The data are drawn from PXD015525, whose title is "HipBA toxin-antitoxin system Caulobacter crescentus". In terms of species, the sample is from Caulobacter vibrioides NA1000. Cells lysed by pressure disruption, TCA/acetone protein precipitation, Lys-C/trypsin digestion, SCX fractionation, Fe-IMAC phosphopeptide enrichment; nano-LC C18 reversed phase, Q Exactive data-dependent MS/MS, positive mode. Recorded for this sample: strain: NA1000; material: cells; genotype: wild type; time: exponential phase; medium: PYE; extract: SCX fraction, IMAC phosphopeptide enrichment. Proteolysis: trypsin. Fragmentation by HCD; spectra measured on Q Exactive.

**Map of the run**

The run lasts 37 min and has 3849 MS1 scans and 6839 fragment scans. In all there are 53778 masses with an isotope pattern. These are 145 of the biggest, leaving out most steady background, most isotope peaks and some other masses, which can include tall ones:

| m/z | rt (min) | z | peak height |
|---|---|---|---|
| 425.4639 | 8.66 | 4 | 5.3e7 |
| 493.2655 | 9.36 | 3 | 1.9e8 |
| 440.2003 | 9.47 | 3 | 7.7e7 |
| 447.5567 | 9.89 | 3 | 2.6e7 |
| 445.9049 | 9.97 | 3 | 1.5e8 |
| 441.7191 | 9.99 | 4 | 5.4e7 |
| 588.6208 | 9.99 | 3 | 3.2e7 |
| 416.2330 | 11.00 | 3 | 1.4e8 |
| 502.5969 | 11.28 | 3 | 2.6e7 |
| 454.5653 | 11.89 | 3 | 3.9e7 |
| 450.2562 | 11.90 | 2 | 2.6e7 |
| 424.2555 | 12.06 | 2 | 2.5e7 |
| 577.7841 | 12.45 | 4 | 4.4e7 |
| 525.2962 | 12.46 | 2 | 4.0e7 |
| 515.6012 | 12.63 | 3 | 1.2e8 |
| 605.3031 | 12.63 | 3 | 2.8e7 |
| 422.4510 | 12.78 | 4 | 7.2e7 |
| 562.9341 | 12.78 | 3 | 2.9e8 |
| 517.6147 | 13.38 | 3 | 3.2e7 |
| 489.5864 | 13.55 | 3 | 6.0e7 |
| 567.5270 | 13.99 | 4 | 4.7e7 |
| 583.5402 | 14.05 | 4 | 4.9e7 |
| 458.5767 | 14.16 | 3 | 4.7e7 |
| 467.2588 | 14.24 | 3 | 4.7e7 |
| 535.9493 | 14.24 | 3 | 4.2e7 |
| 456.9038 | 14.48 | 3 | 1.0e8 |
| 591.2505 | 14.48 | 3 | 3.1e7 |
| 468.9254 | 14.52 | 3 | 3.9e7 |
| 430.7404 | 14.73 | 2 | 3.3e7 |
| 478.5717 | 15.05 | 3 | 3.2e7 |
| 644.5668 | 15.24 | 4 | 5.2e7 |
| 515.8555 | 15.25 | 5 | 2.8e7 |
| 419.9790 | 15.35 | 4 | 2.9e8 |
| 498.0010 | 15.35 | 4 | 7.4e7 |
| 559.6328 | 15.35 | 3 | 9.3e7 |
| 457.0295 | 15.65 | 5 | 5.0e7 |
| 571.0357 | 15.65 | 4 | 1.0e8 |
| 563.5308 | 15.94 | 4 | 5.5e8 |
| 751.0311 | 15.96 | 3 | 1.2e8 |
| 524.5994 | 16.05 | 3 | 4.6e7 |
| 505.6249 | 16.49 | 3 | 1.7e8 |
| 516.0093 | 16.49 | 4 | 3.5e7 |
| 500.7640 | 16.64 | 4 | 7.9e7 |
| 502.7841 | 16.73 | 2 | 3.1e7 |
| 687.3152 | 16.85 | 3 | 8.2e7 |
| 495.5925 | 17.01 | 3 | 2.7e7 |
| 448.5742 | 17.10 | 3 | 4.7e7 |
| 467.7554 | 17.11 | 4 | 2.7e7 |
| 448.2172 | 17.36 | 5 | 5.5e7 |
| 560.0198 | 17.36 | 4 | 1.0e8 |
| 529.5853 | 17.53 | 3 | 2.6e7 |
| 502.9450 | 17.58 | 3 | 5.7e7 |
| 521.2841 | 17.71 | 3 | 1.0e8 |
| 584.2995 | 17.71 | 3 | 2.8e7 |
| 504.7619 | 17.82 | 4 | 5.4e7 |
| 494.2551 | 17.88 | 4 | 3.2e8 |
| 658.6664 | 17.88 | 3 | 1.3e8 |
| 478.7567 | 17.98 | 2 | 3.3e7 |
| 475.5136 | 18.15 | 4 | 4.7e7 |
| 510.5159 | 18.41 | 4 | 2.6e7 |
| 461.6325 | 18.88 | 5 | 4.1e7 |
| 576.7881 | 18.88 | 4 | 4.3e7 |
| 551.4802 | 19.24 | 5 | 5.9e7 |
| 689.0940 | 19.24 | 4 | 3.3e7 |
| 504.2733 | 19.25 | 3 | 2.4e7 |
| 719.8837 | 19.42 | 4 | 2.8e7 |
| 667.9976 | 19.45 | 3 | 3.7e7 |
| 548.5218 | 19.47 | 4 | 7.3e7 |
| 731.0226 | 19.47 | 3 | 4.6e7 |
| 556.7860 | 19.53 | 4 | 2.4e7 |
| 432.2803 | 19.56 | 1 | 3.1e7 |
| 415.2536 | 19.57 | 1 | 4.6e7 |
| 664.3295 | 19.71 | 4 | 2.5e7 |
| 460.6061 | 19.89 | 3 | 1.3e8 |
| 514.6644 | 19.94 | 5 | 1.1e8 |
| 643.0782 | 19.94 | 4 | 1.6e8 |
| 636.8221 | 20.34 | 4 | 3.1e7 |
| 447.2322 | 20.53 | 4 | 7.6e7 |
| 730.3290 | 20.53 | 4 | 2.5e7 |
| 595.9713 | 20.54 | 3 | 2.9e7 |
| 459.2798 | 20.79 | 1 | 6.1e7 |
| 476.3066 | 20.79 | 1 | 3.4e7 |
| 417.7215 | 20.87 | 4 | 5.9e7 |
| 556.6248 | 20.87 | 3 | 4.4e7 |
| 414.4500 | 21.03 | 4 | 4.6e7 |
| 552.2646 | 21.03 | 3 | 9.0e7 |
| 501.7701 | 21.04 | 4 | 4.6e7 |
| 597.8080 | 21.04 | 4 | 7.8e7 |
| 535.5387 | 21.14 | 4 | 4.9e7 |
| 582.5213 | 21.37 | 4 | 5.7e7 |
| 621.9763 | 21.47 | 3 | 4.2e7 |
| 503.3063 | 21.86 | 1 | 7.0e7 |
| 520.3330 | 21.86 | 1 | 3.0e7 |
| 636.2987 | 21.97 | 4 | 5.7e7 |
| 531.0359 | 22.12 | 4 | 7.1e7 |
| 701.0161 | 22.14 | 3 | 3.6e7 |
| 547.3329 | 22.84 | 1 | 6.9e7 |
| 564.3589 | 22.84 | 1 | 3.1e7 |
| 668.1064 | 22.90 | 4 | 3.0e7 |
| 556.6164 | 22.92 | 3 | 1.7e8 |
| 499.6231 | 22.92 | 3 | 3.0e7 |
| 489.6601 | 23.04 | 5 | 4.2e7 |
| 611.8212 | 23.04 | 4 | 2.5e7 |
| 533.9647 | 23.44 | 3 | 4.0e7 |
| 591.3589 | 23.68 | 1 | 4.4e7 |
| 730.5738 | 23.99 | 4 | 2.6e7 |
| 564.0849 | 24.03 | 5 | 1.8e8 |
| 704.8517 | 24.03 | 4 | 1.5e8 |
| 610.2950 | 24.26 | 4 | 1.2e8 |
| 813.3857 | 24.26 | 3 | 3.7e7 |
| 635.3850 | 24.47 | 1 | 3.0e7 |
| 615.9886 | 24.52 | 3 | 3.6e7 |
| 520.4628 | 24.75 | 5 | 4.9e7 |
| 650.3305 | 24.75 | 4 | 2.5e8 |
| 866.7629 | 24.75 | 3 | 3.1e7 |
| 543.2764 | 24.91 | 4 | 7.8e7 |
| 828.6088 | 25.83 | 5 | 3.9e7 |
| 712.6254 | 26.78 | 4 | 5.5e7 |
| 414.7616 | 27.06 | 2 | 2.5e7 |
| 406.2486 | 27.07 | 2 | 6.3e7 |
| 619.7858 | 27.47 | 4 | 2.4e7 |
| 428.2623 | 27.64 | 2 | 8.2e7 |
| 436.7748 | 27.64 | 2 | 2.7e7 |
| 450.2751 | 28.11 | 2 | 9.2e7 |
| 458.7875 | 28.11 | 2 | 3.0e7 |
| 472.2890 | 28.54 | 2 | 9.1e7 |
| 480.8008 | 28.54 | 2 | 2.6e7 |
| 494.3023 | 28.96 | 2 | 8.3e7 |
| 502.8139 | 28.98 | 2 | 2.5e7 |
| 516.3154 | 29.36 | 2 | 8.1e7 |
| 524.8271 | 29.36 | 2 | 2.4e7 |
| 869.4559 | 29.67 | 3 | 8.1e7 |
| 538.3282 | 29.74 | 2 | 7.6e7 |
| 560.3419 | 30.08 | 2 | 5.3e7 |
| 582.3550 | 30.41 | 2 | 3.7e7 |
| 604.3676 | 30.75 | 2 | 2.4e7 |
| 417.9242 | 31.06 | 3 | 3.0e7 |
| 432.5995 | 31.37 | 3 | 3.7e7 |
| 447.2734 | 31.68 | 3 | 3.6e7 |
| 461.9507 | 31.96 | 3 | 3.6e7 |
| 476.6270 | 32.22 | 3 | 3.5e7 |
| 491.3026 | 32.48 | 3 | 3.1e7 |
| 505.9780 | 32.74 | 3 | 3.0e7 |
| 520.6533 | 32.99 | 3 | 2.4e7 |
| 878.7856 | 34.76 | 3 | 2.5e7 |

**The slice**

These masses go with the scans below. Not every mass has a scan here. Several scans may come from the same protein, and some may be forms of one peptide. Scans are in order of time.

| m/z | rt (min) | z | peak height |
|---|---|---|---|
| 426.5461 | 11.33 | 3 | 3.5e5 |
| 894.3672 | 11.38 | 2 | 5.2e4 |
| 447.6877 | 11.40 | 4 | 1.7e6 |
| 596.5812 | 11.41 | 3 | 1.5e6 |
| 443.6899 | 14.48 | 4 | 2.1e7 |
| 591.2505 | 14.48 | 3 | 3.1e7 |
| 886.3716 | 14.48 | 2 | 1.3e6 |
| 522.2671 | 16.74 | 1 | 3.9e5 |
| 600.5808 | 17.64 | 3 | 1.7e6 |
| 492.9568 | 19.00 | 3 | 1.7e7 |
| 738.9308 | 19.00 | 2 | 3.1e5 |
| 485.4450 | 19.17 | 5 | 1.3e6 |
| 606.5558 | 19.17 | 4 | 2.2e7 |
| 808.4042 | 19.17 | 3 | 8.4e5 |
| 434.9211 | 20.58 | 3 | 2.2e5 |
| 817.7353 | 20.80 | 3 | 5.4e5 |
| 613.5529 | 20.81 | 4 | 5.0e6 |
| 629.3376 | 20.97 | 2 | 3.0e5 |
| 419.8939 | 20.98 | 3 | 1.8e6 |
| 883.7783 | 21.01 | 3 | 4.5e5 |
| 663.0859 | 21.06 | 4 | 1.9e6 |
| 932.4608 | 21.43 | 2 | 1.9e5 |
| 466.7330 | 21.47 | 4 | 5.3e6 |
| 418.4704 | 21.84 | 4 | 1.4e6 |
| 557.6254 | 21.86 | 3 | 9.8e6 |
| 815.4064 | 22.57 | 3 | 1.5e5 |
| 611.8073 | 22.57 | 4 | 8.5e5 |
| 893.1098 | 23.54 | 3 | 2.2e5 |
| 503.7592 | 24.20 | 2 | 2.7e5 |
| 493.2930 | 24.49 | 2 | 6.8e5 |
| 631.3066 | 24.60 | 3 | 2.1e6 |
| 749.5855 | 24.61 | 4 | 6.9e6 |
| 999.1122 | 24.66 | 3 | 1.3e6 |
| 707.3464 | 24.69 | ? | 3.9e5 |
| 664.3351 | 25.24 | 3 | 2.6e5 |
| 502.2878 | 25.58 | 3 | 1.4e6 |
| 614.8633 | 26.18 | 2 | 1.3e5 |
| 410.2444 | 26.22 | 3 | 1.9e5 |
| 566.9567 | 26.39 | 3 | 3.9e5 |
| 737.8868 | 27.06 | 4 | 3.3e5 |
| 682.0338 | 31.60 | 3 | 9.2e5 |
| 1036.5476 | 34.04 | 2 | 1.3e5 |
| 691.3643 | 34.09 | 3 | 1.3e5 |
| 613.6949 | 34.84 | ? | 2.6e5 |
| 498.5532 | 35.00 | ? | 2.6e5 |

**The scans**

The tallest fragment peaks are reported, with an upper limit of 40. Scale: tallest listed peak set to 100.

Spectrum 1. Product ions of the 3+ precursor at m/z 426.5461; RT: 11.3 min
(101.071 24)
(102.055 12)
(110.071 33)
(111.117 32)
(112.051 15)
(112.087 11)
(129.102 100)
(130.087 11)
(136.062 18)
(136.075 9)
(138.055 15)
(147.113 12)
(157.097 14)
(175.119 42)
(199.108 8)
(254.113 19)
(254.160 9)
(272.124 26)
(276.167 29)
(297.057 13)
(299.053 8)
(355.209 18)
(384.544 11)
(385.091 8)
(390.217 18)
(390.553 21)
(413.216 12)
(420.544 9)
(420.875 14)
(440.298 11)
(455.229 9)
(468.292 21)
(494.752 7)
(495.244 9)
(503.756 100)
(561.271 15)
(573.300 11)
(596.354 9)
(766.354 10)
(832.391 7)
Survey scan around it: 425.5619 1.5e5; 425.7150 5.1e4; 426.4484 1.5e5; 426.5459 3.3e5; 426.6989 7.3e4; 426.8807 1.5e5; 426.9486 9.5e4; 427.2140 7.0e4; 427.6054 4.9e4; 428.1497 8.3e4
Best candidate: (fo)-KDPTAQRYDR [very likely]
Fragment annotation: imm Q = 101.071; imm R-17 = 112.087; a1 = 129.102; imm Y = 136.075; b1 = 157.097; y1 = 175.119; int PT = 199.108; b2-18 = 254.113; b2 = 272.124; b7(2+) = 413.216; prec-18(3+) = 420.544; y7(2+) = 455.229; y8-17(2+) = 495.244; y8(2+) = 503.756; y9(2+) = 561.271

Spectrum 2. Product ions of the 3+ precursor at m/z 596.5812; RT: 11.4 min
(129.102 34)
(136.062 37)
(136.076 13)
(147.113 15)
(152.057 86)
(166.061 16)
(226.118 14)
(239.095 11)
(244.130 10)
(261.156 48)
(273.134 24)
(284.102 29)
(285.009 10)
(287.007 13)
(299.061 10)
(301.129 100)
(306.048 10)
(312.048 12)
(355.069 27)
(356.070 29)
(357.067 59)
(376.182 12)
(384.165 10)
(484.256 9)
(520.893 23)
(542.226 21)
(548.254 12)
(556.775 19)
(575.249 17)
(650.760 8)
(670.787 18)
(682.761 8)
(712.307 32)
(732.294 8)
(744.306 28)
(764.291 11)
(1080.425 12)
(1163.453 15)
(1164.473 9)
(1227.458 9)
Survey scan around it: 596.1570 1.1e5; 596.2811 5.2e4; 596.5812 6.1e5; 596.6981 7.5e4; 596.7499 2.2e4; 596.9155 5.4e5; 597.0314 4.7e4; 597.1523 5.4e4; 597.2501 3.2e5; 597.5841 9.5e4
Best candidate: YHM(ox)GASSDREFDDNK [very likely]
Fragment annotation: y1-18 = 129.102; imm Y = 136.076; y1 = 147.113; y2-17 = 244.130; y2 = 261.156; a2 = 273.134; b2 = 301.129; y3 = 376.182; y6(2+) = 384.165; y14(3+) = 542.226; prec-64(3+) = 575.249; y12(2+) = 670.787; y13-64(2+) = 712.307; y13(2+) = 744.306; b13(2+) = 764.291

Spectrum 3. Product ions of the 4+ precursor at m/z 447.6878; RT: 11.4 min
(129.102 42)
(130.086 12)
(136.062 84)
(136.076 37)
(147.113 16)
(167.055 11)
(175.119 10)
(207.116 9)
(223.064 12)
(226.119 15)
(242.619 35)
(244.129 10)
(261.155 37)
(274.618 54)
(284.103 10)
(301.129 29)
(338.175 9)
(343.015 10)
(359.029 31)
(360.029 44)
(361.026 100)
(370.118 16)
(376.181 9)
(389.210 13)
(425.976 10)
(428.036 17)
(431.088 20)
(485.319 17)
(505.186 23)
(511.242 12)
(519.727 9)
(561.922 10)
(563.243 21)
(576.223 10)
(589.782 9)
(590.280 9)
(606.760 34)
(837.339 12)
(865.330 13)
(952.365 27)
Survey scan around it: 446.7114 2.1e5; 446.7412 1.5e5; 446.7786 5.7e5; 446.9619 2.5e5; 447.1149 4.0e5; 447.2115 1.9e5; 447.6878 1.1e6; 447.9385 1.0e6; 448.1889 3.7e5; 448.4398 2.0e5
Same neutral mass as scan 2, at another charge and at about the same time. Recurring here: scan 2's b2, y1, y2 and y3.
Best candidate: YHM(ox)GASSDREFDDNK [near certain]
Fragment annotation: y1-18 = 129.102; y1-17 = 130.086; imm Y = 136.076; y1 = 147.113; y2-17 = 244.129; y2 = 261.155; b2 = 301.129; y3 = 376.181; b4 = 505.186; y8(2+) = 519.727; y9(2+) = 563.243; b5 = 576.223; y10(2+) = 606.760

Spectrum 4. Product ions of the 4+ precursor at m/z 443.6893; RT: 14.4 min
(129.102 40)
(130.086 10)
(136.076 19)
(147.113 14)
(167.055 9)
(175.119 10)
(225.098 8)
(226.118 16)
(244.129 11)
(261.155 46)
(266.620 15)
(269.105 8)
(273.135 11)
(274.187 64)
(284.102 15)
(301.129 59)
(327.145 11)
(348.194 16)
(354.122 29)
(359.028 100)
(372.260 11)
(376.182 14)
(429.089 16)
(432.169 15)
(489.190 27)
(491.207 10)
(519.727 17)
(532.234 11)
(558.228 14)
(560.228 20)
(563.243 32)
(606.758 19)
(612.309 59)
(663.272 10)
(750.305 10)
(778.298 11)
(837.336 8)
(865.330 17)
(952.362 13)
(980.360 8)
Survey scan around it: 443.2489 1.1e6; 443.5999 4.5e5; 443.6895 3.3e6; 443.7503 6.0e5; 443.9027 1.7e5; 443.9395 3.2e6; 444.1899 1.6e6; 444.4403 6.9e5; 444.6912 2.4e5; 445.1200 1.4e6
Relative to scan 2, this peptide measures about 15.99 Da lighter. Recurring here: that scan's b2, y1, y2 and y3.
Best candidate: YHMGASSDREFDDNK [near certain]
Fragment annotation: y1-18 = 129.102; y1-17 = 130.086; imm Y = 136.076; y1 = 147.113; y2-17 = 244.129; y2 = 261.155; a2 = 273.135; b2 = 301.129; y3 = 376.182; b3 = 432.169; b4 = 489.190; y4 = 491.207; y8(2+) = 519.727; a5 = 532.234; b5 = 560.228; y9(2+) = 563.243; y10(2+) = 606.758

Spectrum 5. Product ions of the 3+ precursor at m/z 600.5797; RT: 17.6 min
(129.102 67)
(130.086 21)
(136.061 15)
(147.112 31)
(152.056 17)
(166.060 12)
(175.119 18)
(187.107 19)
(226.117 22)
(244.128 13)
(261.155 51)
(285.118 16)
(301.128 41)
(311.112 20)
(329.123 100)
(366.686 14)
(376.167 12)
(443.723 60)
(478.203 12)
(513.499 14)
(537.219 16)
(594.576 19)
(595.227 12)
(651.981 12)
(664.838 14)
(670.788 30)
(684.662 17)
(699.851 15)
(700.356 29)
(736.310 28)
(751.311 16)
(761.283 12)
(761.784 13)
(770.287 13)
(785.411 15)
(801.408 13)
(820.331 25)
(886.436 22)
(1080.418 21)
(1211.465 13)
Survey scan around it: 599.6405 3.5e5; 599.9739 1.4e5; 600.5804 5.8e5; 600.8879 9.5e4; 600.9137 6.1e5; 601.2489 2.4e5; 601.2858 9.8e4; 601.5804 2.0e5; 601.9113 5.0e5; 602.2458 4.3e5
Best candidate: (fo)-YHMGASSDREFDDNK [long shot]
Fragment annotation: y1-18 = 129.102; y1-17 = 130.086; y1 = 147.112; y2-17 = 244.128; y2 = 261.155; a2 = 301.128; b2-18 = 311.112; b2 = 329.123; prec-18(3+) = 594.576; y12(2+) = 670.788; y13(2+) = 736.310; b13-18(2+) = 761.283; b13-17(2+) = 761.784; b13(2+) = 770.287

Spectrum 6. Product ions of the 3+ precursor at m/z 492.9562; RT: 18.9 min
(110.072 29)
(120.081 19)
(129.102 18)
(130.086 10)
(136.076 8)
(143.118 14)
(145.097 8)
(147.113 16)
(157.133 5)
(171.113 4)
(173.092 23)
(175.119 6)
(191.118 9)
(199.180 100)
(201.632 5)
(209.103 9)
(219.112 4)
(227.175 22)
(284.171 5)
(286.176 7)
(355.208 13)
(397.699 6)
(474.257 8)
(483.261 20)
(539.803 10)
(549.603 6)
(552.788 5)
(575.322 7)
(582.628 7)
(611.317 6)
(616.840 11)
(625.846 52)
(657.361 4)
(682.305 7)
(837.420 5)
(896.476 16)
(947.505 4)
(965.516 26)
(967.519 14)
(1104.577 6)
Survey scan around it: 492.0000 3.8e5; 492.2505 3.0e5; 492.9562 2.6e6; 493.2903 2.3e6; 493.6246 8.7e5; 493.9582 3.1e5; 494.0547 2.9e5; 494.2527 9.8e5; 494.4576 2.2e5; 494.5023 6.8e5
Best candidate: LITAIPERIDAHK [near certain]
Fragment annotation: imm H = 110.072; y1-18 = 129.102; y1-17 = 130.086; int TA-28 = 145.097; y1 = 147.113; int TA = 173.092; a2 = 199.180; int AH = 209.103; b2 = 227.175; y2 = 284.171; int ITA = 286.176; y3 = 355.208; y8-18(2+) = 474.257; y8(2+) = 483.261; y9(2+) = 539.803; y10(2+) = 575.322; int PERID = 611.317; y11-18(2+) = 616.840; y11(2+) = 625.846; b12-17(2+) = 657.361; y8-18 = 947.505; y8 = 965.516

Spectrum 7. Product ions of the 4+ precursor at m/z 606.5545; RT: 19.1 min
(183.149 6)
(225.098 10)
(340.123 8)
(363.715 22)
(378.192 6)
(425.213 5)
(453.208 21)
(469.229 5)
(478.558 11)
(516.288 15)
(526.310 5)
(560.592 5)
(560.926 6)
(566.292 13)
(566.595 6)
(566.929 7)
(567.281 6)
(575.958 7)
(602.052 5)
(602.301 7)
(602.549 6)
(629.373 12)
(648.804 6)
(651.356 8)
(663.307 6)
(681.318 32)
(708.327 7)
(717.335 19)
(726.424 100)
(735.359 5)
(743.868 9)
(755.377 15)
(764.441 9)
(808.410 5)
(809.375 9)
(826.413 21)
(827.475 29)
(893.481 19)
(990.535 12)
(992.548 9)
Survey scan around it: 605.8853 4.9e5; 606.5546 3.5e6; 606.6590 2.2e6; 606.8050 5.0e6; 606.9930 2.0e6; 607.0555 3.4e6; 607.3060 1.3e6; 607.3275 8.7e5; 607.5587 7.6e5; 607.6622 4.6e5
Best candidate: HSDIIDQKTEEHYTPLNNIR [near certain]
Fragment annotation: b2 = 225.098; b3 = 340.123; y6(2+) = 363.715; a4 = 425.213; b4 = 453.208; b12(3+) = 478.558; y4 = 516.288; b5 = 566.292; b14(3+) = 566.595; b14(3+) iso1 = 566.929; prec-18(4+) = 602.052; prec-17(4+) = 602.301; prec-17(4+) iso1 = 602.549; y5 = 629.373; b11(2+) = 648.804; b6-18 = 663.307; b6 = 681.318; b12-18(2+) = 708.327; b12(2+) = 717.335; y6 = 726.424; y12-17(2+) = 735.359; y12(2+) = 743.868; b7 = 809.375; y7 = 827.475; y8 = 990.535
Probably mixed in: RGQALNDAVEIYRGQK (3+, m/z 606.66): b5 = 526.310; y5 = 651.356; b7 = 755.377; y6 = 764.441; b8 = 826.413; y7 = 893.481; y8 = 992.548

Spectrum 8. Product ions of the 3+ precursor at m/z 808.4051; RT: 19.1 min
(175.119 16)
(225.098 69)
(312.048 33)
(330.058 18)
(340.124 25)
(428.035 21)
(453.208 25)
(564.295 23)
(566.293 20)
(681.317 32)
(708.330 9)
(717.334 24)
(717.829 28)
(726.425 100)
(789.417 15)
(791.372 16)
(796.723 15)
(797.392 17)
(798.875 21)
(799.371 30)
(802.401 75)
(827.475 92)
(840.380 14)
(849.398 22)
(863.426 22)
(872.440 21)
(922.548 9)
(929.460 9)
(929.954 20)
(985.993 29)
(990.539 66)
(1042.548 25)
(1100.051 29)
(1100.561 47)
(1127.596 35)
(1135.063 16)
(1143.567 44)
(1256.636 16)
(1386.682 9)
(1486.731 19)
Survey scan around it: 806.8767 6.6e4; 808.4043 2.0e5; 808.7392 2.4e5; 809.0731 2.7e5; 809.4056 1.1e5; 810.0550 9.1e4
The same neutral mass as scan 7, at another charge and at about the same time. Shared peaks include that scan's b3, b4, b5, b6, b12(2+), y6, y7 and y8.
Best candidate: HSDIIDQKTEEHYTPLNNIR [near certain]
Fragment annotation: y1 = 175.119; b2 = 225.098; b3 = 340.124; b4 = 453.208; y9(2+) = 564.295; b5 = 566.293; b6 = 681.317; b12-18(2+) = 708.330; b12(2+) = 717.334; y6 = 726.425; b7-18 = 791.372; b13(2+) = 798.875; b13(2+) iso1 = 799.371; prec-18(3+) = 802.401; y7 = 827.475; b14-18(2+) = 840.380; b14(2+) = 849.398; y14-17(2+) = 863.426; y15(2+) = 929.460; y16(2+) = 985.993; y8 = 990.539; y17(2+) = 1042.548; y18(2+) = 1100.051; y18(2+) iso1 = 1100.561; y9 = 1127.596; y19-17(2+) = 1135.063; y19(2+) = 1143.567; y10 = 1256.636; y12 = 1486.731

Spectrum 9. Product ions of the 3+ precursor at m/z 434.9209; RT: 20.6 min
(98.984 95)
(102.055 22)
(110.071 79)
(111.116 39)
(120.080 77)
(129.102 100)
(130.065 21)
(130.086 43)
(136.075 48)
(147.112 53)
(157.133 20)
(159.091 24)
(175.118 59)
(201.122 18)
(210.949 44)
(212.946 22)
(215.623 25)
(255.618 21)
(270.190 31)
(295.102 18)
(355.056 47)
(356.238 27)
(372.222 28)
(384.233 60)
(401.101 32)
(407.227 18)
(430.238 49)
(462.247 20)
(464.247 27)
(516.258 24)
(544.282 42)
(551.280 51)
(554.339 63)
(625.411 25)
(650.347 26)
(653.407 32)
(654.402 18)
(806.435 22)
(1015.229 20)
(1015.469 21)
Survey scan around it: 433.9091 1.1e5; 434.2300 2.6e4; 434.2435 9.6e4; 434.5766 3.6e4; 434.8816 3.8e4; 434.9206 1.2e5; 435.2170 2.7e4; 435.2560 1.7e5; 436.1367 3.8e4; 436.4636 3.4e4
Best candidate: RNIIGVVSGPYK [near certain]
Fragment annotation: y1-18 = 129.102; y1-17 = 130.086; imm Y = 136.075; y1 = 147.112; a3 = 356.238; b3 = 384.233; y3 = 407.227; y4 = 464.247; y5 = 551.280; b5 = 554.339; a6 = 625.411; y6 = 650.347; b6 = 653.407; y8 = 806.435

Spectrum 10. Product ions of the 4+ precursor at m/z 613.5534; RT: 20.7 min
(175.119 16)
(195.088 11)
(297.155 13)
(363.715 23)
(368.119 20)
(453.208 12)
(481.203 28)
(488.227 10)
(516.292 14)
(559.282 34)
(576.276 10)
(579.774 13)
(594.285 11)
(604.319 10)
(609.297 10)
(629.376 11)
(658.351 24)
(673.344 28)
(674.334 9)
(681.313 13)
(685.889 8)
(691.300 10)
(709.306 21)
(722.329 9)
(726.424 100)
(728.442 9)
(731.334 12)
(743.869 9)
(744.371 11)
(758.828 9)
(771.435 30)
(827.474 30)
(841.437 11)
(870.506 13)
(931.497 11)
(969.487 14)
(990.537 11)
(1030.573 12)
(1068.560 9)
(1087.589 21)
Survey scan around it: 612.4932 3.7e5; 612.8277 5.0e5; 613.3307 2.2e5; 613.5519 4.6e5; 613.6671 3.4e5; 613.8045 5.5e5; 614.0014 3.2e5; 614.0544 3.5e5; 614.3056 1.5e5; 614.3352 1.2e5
Compared with scan 8, this peptide measures about 27.99 Da heavier. Recurring here: scan 8's y1, y6, y7 and y8. Shifted by that mass, divided by the ion's charge: scan 8's b3 to 368.119, b4 to 481.203, b5 to 594.285, b6 to 709.306, b12(2+) to 731.334.
Best candidate: (fo)-HSDIIDQKTEEHYTPLNNIR [very likely]
Fragment annotation: y1 = 175.119; y6(2+) = 363.715; b3 = 368.119; a4 = 453.208; b4 = 481.203; y4 = 516.292; b5-18 = 576.276; b5 = 594.285; prec-17(4+) = 609.297; y5 = 629.376; b6-18 = 691.300; b6 = 709.306; b12-18(2+) = 722.329; y6 = 726.424; b12(2+) = 731.334; y12(2+) = 743.869; y12(2+) iso1 = 744.371; y7 = 827.474; y8 = 990.537

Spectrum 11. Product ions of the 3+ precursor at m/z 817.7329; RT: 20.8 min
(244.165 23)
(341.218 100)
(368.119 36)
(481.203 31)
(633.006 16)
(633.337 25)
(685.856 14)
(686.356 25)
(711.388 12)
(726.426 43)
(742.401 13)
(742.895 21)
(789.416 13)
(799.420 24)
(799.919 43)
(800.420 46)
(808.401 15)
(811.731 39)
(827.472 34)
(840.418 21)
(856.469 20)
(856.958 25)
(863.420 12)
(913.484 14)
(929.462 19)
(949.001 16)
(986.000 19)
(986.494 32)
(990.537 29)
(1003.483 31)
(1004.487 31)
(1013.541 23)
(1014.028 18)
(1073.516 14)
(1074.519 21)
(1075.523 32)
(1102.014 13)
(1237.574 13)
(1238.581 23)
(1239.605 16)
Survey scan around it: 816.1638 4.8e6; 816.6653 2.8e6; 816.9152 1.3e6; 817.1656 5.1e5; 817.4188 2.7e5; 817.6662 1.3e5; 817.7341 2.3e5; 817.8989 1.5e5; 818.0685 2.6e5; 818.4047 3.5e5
Best candidate: (fo)-HSDIIDQKTEEHYTPLNNIR [long shot]
Fragment annotation: b3 = 368.119; b4 = 481.203; y6 = 726.426; prec-18(3+) = 811.731; y7 = 827.472; y15(2+) = 929.462; y16(2+) = 986.000; y16(2+) iso1 = 986.494; y8 = 990.537; y10-17 = 1239.605

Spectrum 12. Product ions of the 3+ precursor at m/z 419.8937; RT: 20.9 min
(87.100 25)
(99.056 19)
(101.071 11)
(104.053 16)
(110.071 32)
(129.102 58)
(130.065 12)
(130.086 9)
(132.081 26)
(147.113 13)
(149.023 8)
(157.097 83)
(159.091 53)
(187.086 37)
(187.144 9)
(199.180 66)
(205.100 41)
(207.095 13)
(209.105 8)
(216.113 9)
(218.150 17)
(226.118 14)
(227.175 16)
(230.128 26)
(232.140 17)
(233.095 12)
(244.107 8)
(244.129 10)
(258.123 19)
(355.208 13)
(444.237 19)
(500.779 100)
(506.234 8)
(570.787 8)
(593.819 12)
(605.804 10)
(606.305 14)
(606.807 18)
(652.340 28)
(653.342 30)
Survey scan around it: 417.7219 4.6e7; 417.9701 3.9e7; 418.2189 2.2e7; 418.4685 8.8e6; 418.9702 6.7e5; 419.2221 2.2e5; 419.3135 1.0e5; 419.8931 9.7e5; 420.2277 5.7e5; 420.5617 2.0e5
Best candidate: AWLQERIEGR [very likely]
Fragment annotation: imm Q = 101.071; imm W = 159.091; a2 = 230.128; y2 = 232.140; b2 = 258.123; y7(2+) = 444.237; y8(2+) = 500.779; y9(2+) = 593.819

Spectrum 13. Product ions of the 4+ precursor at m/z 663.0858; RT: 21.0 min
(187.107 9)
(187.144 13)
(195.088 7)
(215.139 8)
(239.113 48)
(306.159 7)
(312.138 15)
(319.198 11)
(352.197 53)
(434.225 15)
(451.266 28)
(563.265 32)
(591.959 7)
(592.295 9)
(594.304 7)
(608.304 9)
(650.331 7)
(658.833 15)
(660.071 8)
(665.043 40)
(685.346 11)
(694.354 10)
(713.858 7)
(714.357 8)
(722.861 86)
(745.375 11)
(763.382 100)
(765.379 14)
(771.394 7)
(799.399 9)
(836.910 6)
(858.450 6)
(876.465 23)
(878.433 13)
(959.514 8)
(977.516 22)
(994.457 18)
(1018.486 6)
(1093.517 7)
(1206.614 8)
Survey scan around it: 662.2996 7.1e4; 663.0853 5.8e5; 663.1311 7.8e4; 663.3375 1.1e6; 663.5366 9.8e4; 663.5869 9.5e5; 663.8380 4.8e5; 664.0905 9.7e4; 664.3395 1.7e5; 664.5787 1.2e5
Best candidate: THIVPISHSQDTAGPMTLTVEDTAK [near certain]
Fragment annotation: int TL-28 = 187.144; int TL = 215.139; b2 = 239.113; y3 = 319.198; b3 = 352.197; y4 = 434.225; b4 = 451.266; y5 = 563.265; b17(3+) = 591.959; b17(3+) iso1 = 592.295; y11-18(2+) = 594.304; b11(2+) = 608.304; b12(2+) = 658.833; b13-18(2+) = 685.346; b13(2+) = 694.354; b14-18(2+) = 713.858; b14-17(2+) = 714.357; b14(2+) = 722.861; y7-18 = 745.375; y7 = 763.382; b15(2+) = 771.394; b16(2+) = 836.910; y8-18 = 858.450; y8 = 876.465; b17-18(2+) = 878.433; y9-18 = 959.514; y9 = 977.516

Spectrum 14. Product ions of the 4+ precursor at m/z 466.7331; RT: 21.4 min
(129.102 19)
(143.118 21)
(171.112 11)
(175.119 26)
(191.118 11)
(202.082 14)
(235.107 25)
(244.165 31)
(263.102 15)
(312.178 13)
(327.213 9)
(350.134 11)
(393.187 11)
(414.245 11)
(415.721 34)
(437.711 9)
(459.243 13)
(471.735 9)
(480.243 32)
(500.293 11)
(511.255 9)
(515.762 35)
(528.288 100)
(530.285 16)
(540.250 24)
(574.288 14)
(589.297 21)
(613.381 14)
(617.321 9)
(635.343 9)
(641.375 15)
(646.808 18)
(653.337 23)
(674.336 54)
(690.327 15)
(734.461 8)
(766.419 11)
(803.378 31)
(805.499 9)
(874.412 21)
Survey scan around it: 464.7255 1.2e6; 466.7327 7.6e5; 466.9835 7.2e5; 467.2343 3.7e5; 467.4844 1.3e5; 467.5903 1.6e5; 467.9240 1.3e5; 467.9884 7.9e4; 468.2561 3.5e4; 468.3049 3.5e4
Best candidate: RAVSNLSDFAEGSAFHR [near certain]
Fragment annotation: int AV-28 = 143.118; int AV = 171.112; y1 = 175.119; int SN = 202.082; int DF-28 = 235.107; int DF = 263.102; y2 = 312.178; b3 = 327.213; int SDF = 350.134; y7-18(2+) = 393.187; b4 = 414.245; y8(2+) = 437.711; y3 = 459.243; a5 = 500.293; b5 = 528.288; y4 = 530.285; a6 = 613.381; b6 = 641.375; y6 = 674.336; y7 = 803.378; y8 = 874.412

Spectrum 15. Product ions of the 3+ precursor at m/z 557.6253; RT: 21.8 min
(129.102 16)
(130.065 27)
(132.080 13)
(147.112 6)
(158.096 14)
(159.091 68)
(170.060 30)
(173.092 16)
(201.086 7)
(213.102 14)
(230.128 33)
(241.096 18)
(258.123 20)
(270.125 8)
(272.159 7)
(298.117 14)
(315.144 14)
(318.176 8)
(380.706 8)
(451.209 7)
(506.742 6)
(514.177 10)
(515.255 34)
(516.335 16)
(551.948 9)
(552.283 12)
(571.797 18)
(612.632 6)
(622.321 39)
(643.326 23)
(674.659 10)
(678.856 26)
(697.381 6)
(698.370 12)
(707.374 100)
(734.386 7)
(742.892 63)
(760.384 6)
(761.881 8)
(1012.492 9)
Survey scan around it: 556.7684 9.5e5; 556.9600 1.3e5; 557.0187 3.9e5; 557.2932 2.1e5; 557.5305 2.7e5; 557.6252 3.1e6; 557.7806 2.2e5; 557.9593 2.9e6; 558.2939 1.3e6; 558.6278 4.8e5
Best candidate: WAGLTLPGDEDRRGK [near certain]
Fragment annotation: y1-18 = 129.102; y1 = 147.112; imm W = 159.091; a2 = 230.128; b2 = 258.123; int GLT = 272.159; b3 = 315.144; y6(2+) = 380.706; y9-17(2+) = 506.742; int PGDED = 514.177; y9(2+) = 515.255; y4 = 516.335; prec-17(3+) = 551.948; prec-17(3+) iso1 = 552.283; y10(2+) = 571.797; y11(2+) = 622.321; y13-18(2+) = 698.370; y13(2+) = 707.374; y14-17(2+) = 734.386; y14(2+) = 742.892

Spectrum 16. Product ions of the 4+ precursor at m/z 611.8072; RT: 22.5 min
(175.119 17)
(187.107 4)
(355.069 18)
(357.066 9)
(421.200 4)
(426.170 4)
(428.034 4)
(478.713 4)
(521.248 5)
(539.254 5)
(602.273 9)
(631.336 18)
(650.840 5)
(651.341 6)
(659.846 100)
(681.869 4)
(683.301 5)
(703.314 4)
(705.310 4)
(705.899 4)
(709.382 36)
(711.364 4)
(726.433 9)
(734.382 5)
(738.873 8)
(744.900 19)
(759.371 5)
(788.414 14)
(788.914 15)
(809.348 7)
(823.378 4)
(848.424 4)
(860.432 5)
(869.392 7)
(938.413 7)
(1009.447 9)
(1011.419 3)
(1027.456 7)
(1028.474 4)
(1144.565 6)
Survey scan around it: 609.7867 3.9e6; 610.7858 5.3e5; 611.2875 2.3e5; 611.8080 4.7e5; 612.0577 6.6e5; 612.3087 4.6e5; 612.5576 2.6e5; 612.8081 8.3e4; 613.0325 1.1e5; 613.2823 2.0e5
Best candidate: SNHSISGWSAVGGTVRNPYALDR [near certain]
Fragment annotation: y1 = 175.119; b4 = 426.170; b9(2+) = 478.713; b5-18 = 521.248; b5 = 539.254; y11(2+) = 631.336; y12-18(2+) = 650.840; y12-17(2+) = 651.341; y12(2+) = 659.846; b7 = 683.301; y13(2+) = 709.382; y6 = 734.382; y14(2+) = 744.900; y15(2+) = 788.414; y15(2+) iso1 = 788.914; y7 = 848.424; b8 = 869.392; b9-18 = 938.413; b10-18 = 1009.447; b10 = 1027.456

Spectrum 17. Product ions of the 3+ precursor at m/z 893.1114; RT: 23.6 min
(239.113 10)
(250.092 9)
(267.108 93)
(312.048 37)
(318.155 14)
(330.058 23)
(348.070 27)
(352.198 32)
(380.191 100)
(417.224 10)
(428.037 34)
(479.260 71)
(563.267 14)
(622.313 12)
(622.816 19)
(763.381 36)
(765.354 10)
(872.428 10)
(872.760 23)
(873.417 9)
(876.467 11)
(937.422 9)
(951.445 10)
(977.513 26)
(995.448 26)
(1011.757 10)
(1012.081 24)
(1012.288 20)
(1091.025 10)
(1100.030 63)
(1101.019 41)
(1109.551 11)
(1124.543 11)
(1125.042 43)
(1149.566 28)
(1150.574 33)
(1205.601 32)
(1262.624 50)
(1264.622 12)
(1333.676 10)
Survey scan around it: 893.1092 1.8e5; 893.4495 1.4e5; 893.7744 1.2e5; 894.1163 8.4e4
Best candidate: (fo)-THIVPISHSQDTAGPMTLTVEDTAK [toss-up]; or T(fo)HIVPISHSQDTAGPMTLTVEDTAK [long shot]
The peaks do not settle the modification site.
Fragment annotation (first sequence): a2 = 239.113; b2 = 267.108; a3 = 352.198; b3 = 380.191; b4 = 479.260; y5 = 563.267; y12-18(2+) = 622.816; y7 = 763.381; y8 = 876.467; y18(2+) = 951.445; y9 = 977.513; y21-18(2+) = 1091.025; y21(2+) = 1100.030; y22(2+) = 1149.566; y11 = 1205.601; y12 = 1262.624

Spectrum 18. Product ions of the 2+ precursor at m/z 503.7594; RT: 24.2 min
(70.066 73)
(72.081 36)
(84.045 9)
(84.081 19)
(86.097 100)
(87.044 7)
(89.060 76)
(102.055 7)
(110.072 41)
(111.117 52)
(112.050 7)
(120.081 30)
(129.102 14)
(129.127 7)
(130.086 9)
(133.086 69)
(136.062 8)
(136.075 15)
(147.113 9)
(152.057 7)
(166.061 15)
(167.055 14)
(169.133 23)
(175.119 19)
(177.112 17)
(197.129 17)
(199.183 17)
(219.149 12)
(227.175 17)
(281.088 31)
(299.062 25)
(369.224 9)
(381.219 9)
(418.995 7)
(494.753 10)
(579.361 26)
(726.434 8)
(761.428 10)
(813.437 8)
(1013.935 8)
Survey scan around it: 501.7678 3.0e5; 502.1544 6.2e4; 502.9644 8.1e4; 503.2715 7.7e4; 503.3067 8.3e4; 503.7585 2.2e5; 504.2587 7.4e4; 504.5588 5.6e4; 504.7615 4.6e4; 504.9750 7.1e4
Best candidate: none found

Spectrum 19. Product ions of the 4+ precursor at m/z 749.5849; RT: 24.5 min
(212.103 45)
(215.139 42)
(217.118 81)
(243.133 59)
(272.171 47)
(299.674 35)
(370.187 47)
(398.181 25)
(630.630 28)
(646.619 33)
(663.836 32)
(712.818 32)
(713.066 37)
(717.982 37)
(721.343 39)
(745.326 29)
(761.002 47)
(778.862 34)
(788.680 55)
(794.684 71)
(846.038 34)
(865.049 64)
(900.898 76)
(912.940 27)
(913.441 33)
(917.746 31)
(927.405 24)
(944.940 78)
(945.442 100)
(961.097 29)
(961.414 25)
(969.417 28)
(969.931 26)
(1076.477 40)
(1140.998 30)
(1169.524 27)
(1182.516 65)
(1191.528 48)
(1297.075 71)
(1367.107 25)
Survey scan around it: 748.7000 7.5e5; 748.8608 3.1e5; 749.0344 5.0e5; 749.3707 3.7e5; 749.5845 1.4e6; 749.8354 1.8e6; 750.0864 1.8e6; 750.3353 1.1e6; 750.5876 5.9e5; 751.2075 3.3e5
Best candidate: IRRGDLEEEIDDDEDHVDETPGGWTP [near certain]
Fragment annotation: int PGG = 212.103; int LE-28 = 215.139; y2 = 217.118; int LE = 243.133; b5(2+) = 299.674; int PGGW = 398.181; b16(3+) = 646.619; b11(2+) = 663.836; b18(3+) = 717.982; b12(2+) = 721.343; prec-17(4+) = 745.326; b19(3+) = 761.002; b13(2+) = 778.862; b20(3+) = 794.684; b22(3+) = 846.038; b23(3+) = 865.049; b15(2+) = 900.898; y25(3+) = 961.414; b16(2+) = 969.417; b18(2+) = 1076.477; b19(2+) = 1140.998; b20-18(2+) = 1182.516; b20(2+) = 1191.528; b23(2+) = 1297.075

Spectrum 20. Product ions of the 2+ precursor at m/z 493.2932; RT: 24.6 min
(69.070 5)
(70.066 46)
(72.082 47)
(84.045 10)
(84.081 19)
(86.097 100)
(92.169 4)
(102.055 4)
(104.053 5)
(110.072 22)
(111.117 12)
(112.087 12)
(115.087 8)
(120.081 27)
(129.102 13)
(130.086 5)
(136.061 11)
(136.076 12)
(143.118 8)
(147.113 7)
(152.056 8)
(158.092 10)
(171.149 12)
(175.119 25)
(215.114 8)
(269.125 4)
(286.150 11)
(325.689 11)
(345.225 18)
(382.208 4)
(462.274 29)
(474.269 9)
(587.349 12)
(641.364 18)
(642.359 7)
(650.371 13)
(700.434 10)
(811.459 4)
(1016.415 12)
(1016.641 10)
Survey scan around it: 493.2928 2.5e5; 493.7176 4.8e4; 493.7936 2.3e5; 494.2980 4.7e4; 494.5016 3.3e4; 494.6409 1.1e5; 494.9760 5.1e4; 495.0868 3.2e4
Best candidate: (fo)-TRLLELGR [likely]
Fragment annotation: imm E-18 = 84.045; imm L/I = 86.097; a1 = 102.055; imm R-17 = 112.087; y1-17 = 158.092; y1 = 175.119; y2-17 = 215.114; b2-17 = 269.125; b2 = 286.150; y3 = 345.225; b3-17 = 382.208; y4 = 474.269; y5 = 587.349; b5 = 641.364; y6 = 700.434; b7 = 811.459

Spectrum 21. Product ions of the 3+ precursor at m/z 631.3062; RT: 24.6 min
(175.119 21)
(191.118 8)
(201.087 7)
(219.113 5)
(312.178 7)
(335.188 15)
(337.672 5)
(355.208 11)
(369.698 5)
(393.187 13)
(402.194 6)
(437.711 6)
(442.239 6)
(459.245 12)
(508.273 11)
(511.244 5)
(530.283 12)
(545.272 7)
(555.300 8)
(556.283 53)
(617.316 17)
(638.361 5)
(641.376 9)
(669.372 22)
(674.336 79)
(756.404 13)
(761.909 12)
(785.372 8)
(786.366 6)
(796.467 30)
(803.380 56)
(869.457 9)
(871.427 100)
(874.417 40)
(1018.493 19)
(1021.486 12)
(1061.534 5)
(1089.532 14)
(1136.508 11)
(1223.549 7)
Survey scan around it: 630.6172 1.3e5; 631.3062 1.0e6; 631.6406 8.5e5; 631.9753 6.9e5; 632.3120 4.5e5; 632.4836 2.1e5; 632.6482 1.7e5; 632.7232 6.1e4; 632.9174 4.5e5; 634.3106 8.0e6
Compared with scan 14, this peptide measures about 27.99 Da heavier. Shared peaks include that scan's y1, y2, y3, y4, y6, y7, y8 and y8(2+). Moved by the same mass: scan 14's b3 to 355.208, b4 to 442.239, b5 to 556.283, b6 to 669.372.
Best candidate: (fo)-RAVSNLSDFAEGSAFHR [very likely]
Fragment annotation: y1 = 175.119; int FA-28 = 191.118; int AE = 201.087; int FA = 219.113; y2 = 312.178; b6(2+) = 335.188; y6(2+) = 337.672; b3 = 355.208; b7-18(2+) = 369.698; y7-18(2+) = 393.187; y7(2+) = 402.194; y8(2+) = 437.711; b4 = 442.239; y3 = 459.245; y9(2+) = 511.244; y4 = 530.283; b10(2+) = 545.272; b5 = 556.283; y5 = 617.316; a6 = 641.376; b6 = 669.372; y6 = 674.336; b7 = 756.404; y7-18 = 785.372; y7 = 803.380; b8 = 871.427; y8 = 874.417; b9 = 1018.493; y9 = 1021.486; a10 = 1061.534; b10 = 1089.532; y10 = 1136.508; y11 = 1223.549

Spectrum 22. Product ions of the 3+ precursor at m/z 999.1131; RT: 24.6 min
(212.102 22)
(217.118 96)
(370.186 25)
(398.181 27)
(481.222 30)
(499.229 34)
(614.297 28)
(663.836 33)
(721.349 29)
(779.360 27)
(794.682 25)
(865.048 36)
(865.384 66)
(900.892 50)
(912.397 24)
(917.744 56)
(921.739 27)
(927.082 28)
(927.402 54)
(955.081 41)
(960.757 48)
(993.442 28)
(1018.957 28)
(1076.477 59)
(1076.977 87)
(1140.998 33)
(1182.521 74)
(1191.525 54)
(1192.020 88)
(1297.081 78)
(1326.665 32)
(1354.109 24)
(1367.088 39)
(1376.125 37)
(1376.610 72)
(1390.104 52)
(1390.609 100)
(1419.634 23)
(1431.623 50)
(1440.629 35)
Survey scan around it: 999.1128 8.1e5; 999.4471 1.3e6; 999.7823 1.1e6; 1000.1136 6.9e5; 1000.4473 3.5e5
The same neutral mass as scan 19, in a different charge state and at about the same time. Shared peaks include scan 19's b11(2+), b12(2+), b15(2+), b18(2+), b19(2+), b20(2+), b23(2+) and y2.
Best candidate: IRRGDLEEEIDDDEDHVDETPGGWTP [very likely]
Fragment annotation: int PGG = 212.102; y2 = 217.118; int PGGW = 398.181; y5-18 = 499.229; y6 = 614.297; b11(2+) = 663.836; b12(2+) = 721.349; b15(2+) = 900.892; prec-17(3+) = 993.442; b17(2+) = 1018.957; b18(2+) = 1076.477; b18(2+) iso1 = 1076.977; b19(2+) = 1140.998; b20-18(2+) = 1182.521; b20(2+) = 1191.525; b20(2+) iso1 = 1192.020; b23(2+) = 1297.081; b11 = 1326.665; b24(2+) = 1390.104; b24(2+) iso1 = 1390.609; b25-18(2+) = 1431.623; b25(2+) = 1440.629

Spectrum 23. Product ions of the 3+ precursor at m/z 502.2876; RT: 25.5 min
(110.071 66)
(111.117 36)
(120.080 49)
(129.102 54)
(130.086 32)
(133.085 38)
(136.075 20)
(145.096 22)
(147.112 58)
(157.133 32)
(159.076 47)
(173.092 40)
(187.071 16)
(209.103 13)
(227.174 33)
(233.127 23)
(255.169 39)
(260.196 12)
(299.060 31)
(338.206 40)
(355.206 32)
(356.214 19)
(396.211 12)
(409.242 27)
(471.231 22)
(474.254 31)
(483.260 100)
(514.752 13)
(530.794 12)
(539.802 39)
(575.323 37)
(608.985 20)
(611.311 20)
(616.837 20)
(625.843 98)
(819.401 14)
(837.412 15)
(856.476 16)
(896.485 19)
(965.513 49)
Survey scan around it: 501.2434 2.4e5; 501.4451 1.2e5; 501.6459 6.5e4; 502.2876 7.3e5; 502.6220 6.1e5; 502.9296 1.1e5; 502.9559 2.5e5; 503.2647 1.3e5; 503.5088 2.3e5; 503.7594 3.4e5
Against scan 6, the neutral mass is about 27.99 Da heavier. Recurring here: scan 6's y1, y3, y8, y8(2+), y9(2+), y10(2+) and y11(2+). Shifted by that mass: scan 6's b2 to 255.169.
Best candidate: (fo)-LITAIPERIDAHK [likely]
Fragment annotation: imm H = 110.071; y1-18 = 129.102; y1-17 = 130.086; int TA-28 = 145.096; y1 = 147.112; int DA-28 = 159.076; int TA = 173.092; int DA = 187.071; int AH = 209.103; a2 = 227.174; b2 = 255.169; b3-18 = 338.206; y3 = 355.206; b3 = 356.214; b4-18 = 409.242; y8-18(2+) = 474.254; y8(2+) = 483.260; y9-18(2+) = 530.794; y9(2+) = 539.802; y10(2+) = 575.323; int PERID = 611.311; y11-18(2+) = 616.837; y11(2+) = 625.843; y8 = 965.513

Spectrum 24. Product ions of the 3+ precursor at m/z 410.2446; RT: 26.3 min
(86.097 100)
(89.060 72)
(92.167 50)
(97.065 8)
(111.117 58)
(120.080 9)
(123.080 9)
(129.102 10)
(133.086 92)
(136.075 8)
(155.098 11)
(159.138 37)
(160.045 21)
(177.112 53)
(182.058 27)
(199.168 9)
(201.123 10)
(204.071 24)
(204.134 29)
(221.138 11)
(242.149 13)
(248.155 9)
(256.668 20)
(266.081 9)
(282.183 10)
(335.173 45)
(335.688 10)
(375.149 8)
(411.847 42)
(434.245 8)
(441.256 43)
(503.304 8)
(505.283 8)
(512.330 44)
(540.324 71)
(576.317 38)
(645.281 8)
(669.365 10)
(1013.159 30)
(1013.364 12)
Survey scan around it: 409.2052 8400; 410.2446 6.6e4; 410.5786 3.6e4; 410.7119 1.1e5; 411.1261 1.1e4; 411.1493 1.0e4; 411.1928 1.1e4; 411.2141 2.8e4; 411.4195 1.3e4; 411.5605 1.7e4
Best candidate: GRLNVLAAVMGK [near certain]
Fragment annotation: imm L/I = 86.097; y1-18 = 129.102; y2 = 204.134; int AAV = 242.149; y3 = 335.173; y4 = 434.245; b4 = 441.256; y5 = 505.283; a5 = 512.330; b5 = 540.324; y6 = 576.317

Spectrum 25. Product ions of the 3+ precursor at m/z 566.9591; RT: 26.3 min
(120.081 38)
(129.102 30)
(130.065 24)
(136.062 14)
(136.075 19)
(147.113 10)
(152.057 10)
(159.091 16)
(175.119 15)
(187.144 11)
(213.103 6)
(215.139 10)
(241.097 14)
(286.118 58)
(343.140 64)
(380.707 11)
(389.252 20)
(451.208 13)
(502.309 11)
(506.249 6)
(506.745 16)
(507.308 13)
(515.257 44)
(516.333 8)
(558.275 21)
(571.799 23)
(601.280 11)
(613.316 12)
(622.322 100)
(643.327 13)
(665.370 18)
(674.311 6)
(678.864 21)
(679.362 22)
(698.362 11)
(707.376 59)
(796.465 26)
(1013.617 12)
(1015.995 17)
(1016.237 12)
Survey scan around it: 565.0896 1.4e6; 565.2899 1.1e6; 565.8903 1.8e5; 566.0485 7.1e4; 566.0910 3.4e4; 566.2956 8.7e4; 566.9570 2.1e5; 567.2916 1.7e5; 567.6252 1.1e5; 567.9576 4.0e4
Against scan 15, the neutral mass is about 28.00 Da heavier. Recurring here: scan 15's y1, y4, y6(2+), y9(2+), y10(2+), y11(2+) and y13(2+). Shifted by that mass: that scan's b2 to 286.118, b3 to 343.140.
Best candidate: (fo)-WAGLTLPGDEDRRGK [very likely]
Fragment annotation: y1-18 = 129.102; y1 = 147.113; imm W = 159.091; int LT-28 = 187.144; int LT = 215.139; b2 = 286.118; b3 = 343.140; y6(2+) = 380.707; y9-18(2+) = 506.249; y9-17(2+) = 506.745; y9(2+) = 515.257; y4 = 516.333; y10(2+) = 571.799; y11-18(2+) = 613.316; y11(2+) = 622.322; y12(2+) = 678.864; y12(2+) iso1 = 679.362; y13(2+) = 707.376

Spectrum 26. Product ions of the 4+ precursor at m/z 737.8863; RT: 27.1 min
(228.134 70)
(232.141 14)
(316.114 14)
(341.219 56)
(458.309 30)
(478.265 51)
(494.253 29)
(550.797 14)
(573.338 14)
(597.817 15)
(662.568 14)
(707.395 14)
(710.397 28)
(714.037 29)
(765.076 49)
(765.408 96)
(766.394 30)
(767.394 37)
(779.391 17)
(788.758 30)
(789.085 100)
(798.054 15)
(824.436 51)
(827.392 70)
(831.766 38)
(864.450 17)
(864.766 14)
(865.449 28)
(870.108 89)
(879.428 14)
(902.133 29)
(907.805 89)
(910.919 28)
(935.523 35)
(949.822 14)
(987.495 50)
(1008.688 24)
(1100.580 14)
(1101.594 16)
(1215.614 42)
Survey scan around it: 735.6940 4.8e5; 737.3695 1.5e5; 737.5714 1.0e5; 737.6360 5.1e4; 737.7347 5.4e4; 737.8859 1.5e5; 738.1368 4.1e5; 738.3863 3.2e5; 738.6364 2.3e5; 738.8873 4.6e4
Best candidate: NLLDEAPPRVLGSSANVDLYNHDLIGR [near certain]
Fragment annotation: b2 = 228.134; y2 = 232.141; int DEA = 316.114; b3 = 341.219; y4 = 458.309; y8(2+) = 494.253; y9(2+) = 550.797; y5 = 573.338; y6 = 710.397; y21(3+) = 765.076; y21(3+) iso1 = 765.408; y22(3+) = 788.758; y7 = 824.436; y23(3+) = 831.766; y24(3+) = 870.108; y25(3+) = 907.805; y8 = 987.495; y9 = 1100.580; y10 = 1215.614

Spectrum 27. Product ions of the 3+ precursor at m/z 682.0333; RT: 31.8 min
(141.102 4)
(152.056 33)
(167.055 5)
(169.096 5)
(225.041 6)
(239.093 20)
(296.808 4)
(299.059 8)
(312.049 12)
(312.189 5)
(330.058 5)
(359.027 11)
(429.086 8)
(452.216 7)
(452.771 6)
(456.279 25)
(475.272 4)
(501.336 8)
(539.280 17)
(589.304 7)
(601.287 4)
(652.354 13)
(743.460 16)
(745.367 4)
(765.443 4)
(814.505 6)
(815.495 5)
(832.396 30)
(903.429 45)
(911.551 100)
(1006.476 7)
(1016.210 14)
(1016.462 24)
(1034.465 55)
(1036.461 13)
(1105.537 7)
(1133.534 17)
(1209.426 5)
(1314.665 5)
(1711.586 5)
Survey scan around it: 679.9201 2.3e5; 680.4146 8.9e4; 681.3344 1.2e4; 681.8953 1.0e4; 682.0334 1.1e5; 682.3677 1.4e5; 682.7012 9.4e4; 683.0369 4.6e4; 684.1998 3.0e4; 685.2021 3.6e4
Best candidate: RFGLDGGEAMVPALEQIIK [very likely]
Fragment annotation: int PA-28 = 141.102; int PA = 169.096; b9(2+) = 452.216; y8(2+) = 456.279; y4 = 501.336; int PALEQ = 539.280; b5 = 589.304; y6 = 743.460; y7 = 814.505; b8 = 832.396; b9 = 903.429; y8 = 911.551; a10 = 1006.476; b10-18 = 1016.462; b10 = 1034.465; a11 = 1105.537; b11 = 1133.534

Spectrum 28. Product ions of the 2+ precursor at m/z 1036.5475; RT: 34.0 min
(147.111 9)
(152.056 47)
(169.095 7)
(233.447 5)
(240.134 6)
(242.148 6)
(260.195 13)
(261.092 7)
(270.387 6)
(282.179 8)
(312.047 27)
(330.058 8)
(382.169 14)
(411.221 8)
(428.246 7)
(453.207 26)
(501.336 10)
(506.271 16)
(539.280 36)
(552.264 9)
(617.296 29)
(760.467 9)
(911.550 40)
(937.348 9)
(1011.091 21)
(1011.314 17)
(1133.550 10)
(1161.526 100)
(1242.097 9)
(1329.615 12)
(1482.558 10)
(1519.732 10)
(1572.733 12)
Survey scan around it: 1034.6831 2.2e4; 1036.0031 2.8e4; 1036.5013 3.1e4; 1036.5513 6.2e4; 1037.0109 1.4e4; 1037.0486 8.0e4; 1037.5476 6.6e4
Best candidate: (fo)-RFGLDGGEAMVPALEQIIK [long shot]
Fragment annotation: y1 = 147.111; y2 = 260.195; int PAL = 282.179; int PALE = 411.221; y4 = 501.336; int PALEQ = 539.280; b5 = 617.296; y8 = 911.550; b11 = 1161.526; b13 = 1329.615

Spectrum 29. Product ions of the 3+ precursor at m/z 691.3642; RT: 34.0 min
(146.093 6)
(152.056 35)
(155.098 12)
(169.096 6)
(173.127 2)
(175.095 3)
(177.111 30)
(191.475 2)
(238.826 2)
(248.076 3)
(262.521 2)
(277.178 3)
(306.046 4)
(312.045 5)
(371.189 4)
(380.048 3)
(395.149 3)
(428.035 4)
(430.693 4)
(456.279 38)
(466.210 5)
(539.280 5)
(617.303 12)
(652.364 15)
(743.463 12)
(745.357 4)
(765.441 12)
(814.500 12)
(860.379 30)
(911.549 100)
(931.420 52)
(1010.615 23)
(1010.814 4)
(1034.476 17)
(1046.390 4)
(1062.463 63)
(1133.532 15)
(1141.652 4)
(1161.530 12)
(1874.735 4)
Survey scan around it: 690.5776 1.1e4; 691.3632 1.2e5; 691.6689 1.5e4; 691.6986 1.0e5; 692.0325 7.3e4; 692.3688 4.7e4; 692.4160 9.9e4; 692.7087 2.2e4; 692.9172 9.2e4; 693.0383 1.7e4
Best candidate: (fo)-RFGLDGGEAMVPALEQIIK [long shot]
Fragment annotation: int PA = 169.096; int LEQ = 371.189; b8(2+) = 430.693; y8(2+) = 456.279; b9(2+) = 466.210; int PALEQ = 539.280; b5 = 617.303; int PALEQI = 652.364; y6 = 743.463; y7 = 814.500; b8 = 860.379; y8 = 911.549; b9 = 931.420; y9 = 1010.615; b10 = 1062.463; a11 = 1133.532; y10 = 1141.652; b11 = 1161.530

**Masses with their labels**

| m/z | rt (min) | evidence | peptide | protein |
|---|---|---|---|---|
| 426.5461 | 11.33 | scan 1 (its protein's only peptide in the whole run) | (fo)-KDPTAQRYDR | pyrH (rests on one peptide) |
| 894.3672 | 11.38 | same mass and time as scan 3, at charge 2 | YHM(ox)GASSDREFDDNK | sucA |
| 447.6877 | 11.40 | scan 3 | YHM(ox)GASSDREFDDNK | sucA |
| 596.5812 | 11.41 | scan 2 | YHM(ox)GASSDREFDDNK | sucA |
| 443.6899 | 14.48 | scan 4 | YHMGASSDREFDDNK | sucA |
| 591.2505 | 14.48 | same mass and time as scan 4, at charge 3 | YHMGASSDREFDDNK | sucA |
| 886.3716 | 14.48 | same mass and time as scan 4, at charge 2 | YHMGASSDREFDDNK | sucA |
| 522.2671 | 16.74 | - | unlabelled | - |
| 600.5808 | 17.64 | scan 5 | (fo)-YHMGASSDREFDDNK (only a guess) | sucA, if the peptide is right |
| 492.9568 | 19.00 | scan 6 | LITAIPERIDAHK | sucA |
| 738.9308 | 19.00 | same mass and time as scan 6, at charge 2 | LITAIPERIDAHK | sucA |
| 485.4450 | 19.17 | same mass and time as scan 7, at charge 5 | HSDIIDQKTEEHYTPLNNIR | sucA |
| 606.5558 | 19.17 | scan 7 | HSDIIDQKTEEHYTPLNNIR | sucA |
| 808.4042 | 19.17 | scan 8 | HSDIIDQKTEEHYTPLNNIR | sucA |
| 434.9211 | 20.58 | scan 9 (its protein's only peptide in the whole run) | RNIIGVVSGPYK | TIM-barrel metal-dependent hydrolase (A0A0H3CB82) (rests on one peptide) |
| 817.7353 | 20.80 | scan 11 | (fo)-HSDIIDQKTEEHYTPLNNIR (only a guess) | sucA, if the peptide is right |
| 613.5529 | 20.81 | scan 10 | (fo)-HSDIIDQKTEEHYTPLNNIR | sucA |
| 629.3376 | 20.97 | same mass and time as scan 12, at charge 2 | AWLQERIEGR | sucA |
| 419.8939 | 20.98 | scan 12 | AWLQERIEGR | sucA |
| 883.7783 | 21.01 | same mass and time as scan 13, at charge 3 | THIVPISHSQDTAGPMTLTVEDTAK | Enantioselective peptide amidase (A0A0H3C9E2) |
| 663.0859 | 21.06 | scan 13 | THIVPISHSQDTAGPMTLTVEDTAK | Enantioselective peptide amidase (A0A0H3C9E2) |
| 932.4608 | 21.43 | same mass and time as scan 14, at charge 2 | RAVSNLSDFAEGSAFHR | sucA |
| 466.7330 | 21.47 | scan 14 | RAVSNLSDFAEGSAFHR | sucA |
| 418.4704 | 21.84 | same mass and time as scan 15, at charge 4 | WAGLTLPGDEDRRGK | sucA |
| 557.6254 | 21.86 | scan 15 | WAGLTLPGDEDRRGK | sucA |
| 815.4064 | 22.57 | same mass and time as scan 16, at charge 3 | SNHSISGWSAVGGTVRNPYALDR | Enantioselective peptide amidase (A0A0H3C9E2) |
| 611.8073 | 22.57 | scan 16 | SNHSISGWSAVGGTVRNPYALDR | Enantioselective peptide amidase (A0A0H3C9E2) |
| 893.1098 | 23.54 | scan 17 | (fo)-THIVPISHSQDTAGPMTLTVEDTAK (only a guess) | Enantioselective peptide amidase (A0A0H3C9E2), if the peptide is right |
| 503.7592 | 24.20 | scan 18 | unlabelled | - |
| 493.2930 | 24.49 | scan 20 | (fo)-TRLLELGR (uncertain) | sucA, if the peptide is right |
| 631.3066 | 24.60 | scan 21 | (fo)-RAVSNLSDFAEGSAFHR | sucA |
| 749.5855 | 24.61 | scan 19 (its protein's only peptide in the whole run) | IRRGDLEEEIDDDEDHVDETPGGWTP | cgtA (rests on one peptide) |
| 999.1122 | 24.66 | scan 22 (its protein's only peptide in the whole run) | IRRGDLEEEIDDDEDHVDETPGGWTP | cgtA (rests on one peptide) |
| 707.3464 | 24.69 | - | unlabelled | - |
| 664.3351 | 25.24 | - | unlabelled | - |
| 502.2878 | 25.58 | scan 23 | (fo)-LITAIPERIDAHK (uncertain) | sucA, if the peptide is right |
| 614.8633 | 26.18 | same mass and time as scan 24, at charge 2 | GRLNVLAAVMGK | sucA |
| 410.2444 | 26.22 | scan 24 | GRLNVLAAVMGK | sucA |
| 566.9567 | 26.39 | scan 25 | (fo)-WAGLTLPGDEDRRGK | sucA |
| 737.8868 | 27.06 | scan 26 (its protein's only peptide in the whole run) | NLLDEAPPRVLGSSANVDLYNHDLIGR | TonB-dependent receptor (A0A0H3C5V2) (rests on one peptide) |
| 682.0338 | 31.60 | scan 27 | RFGLDGGEAMVPALEQIIK | sucA |
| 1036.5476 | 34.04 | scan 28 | (fo)-RFGLDGGEAMVPALEQIIK (only a guess) | sucA, if the peptide is right |
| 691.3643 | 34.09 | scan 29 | (fo)-RFGLDGGEAMVPALEQIIK (only a guess) | sucA, if the peptide is right |
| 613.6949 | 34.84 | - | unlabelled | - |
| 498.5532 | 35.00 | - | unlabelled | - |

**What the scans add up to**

- Scans 2, 3, 4, 6, 7, 8, 10, 12, 14, 15, 21, 24, 25 and 27: 8 peptides of 2-oxoglutarate dehydrogenase E1 component (sucA, A0A0H3C4B5). These scans cover residues 213-222, 259-277, 295-306, 333-347, 574-588, 602-614, 669-688 and 828-844 of its 987 residues. Scans 5, 11, 20, 23, 28 and 29 may belong here too.
- Scans 13 and 16: 2 peptides of Enantioselective peptide amidase (CCNA_02558, A0A0H3C9E2). These scans cover residues 166-188 and 240-264 of its 528 residues. Scan 17 may belong here too.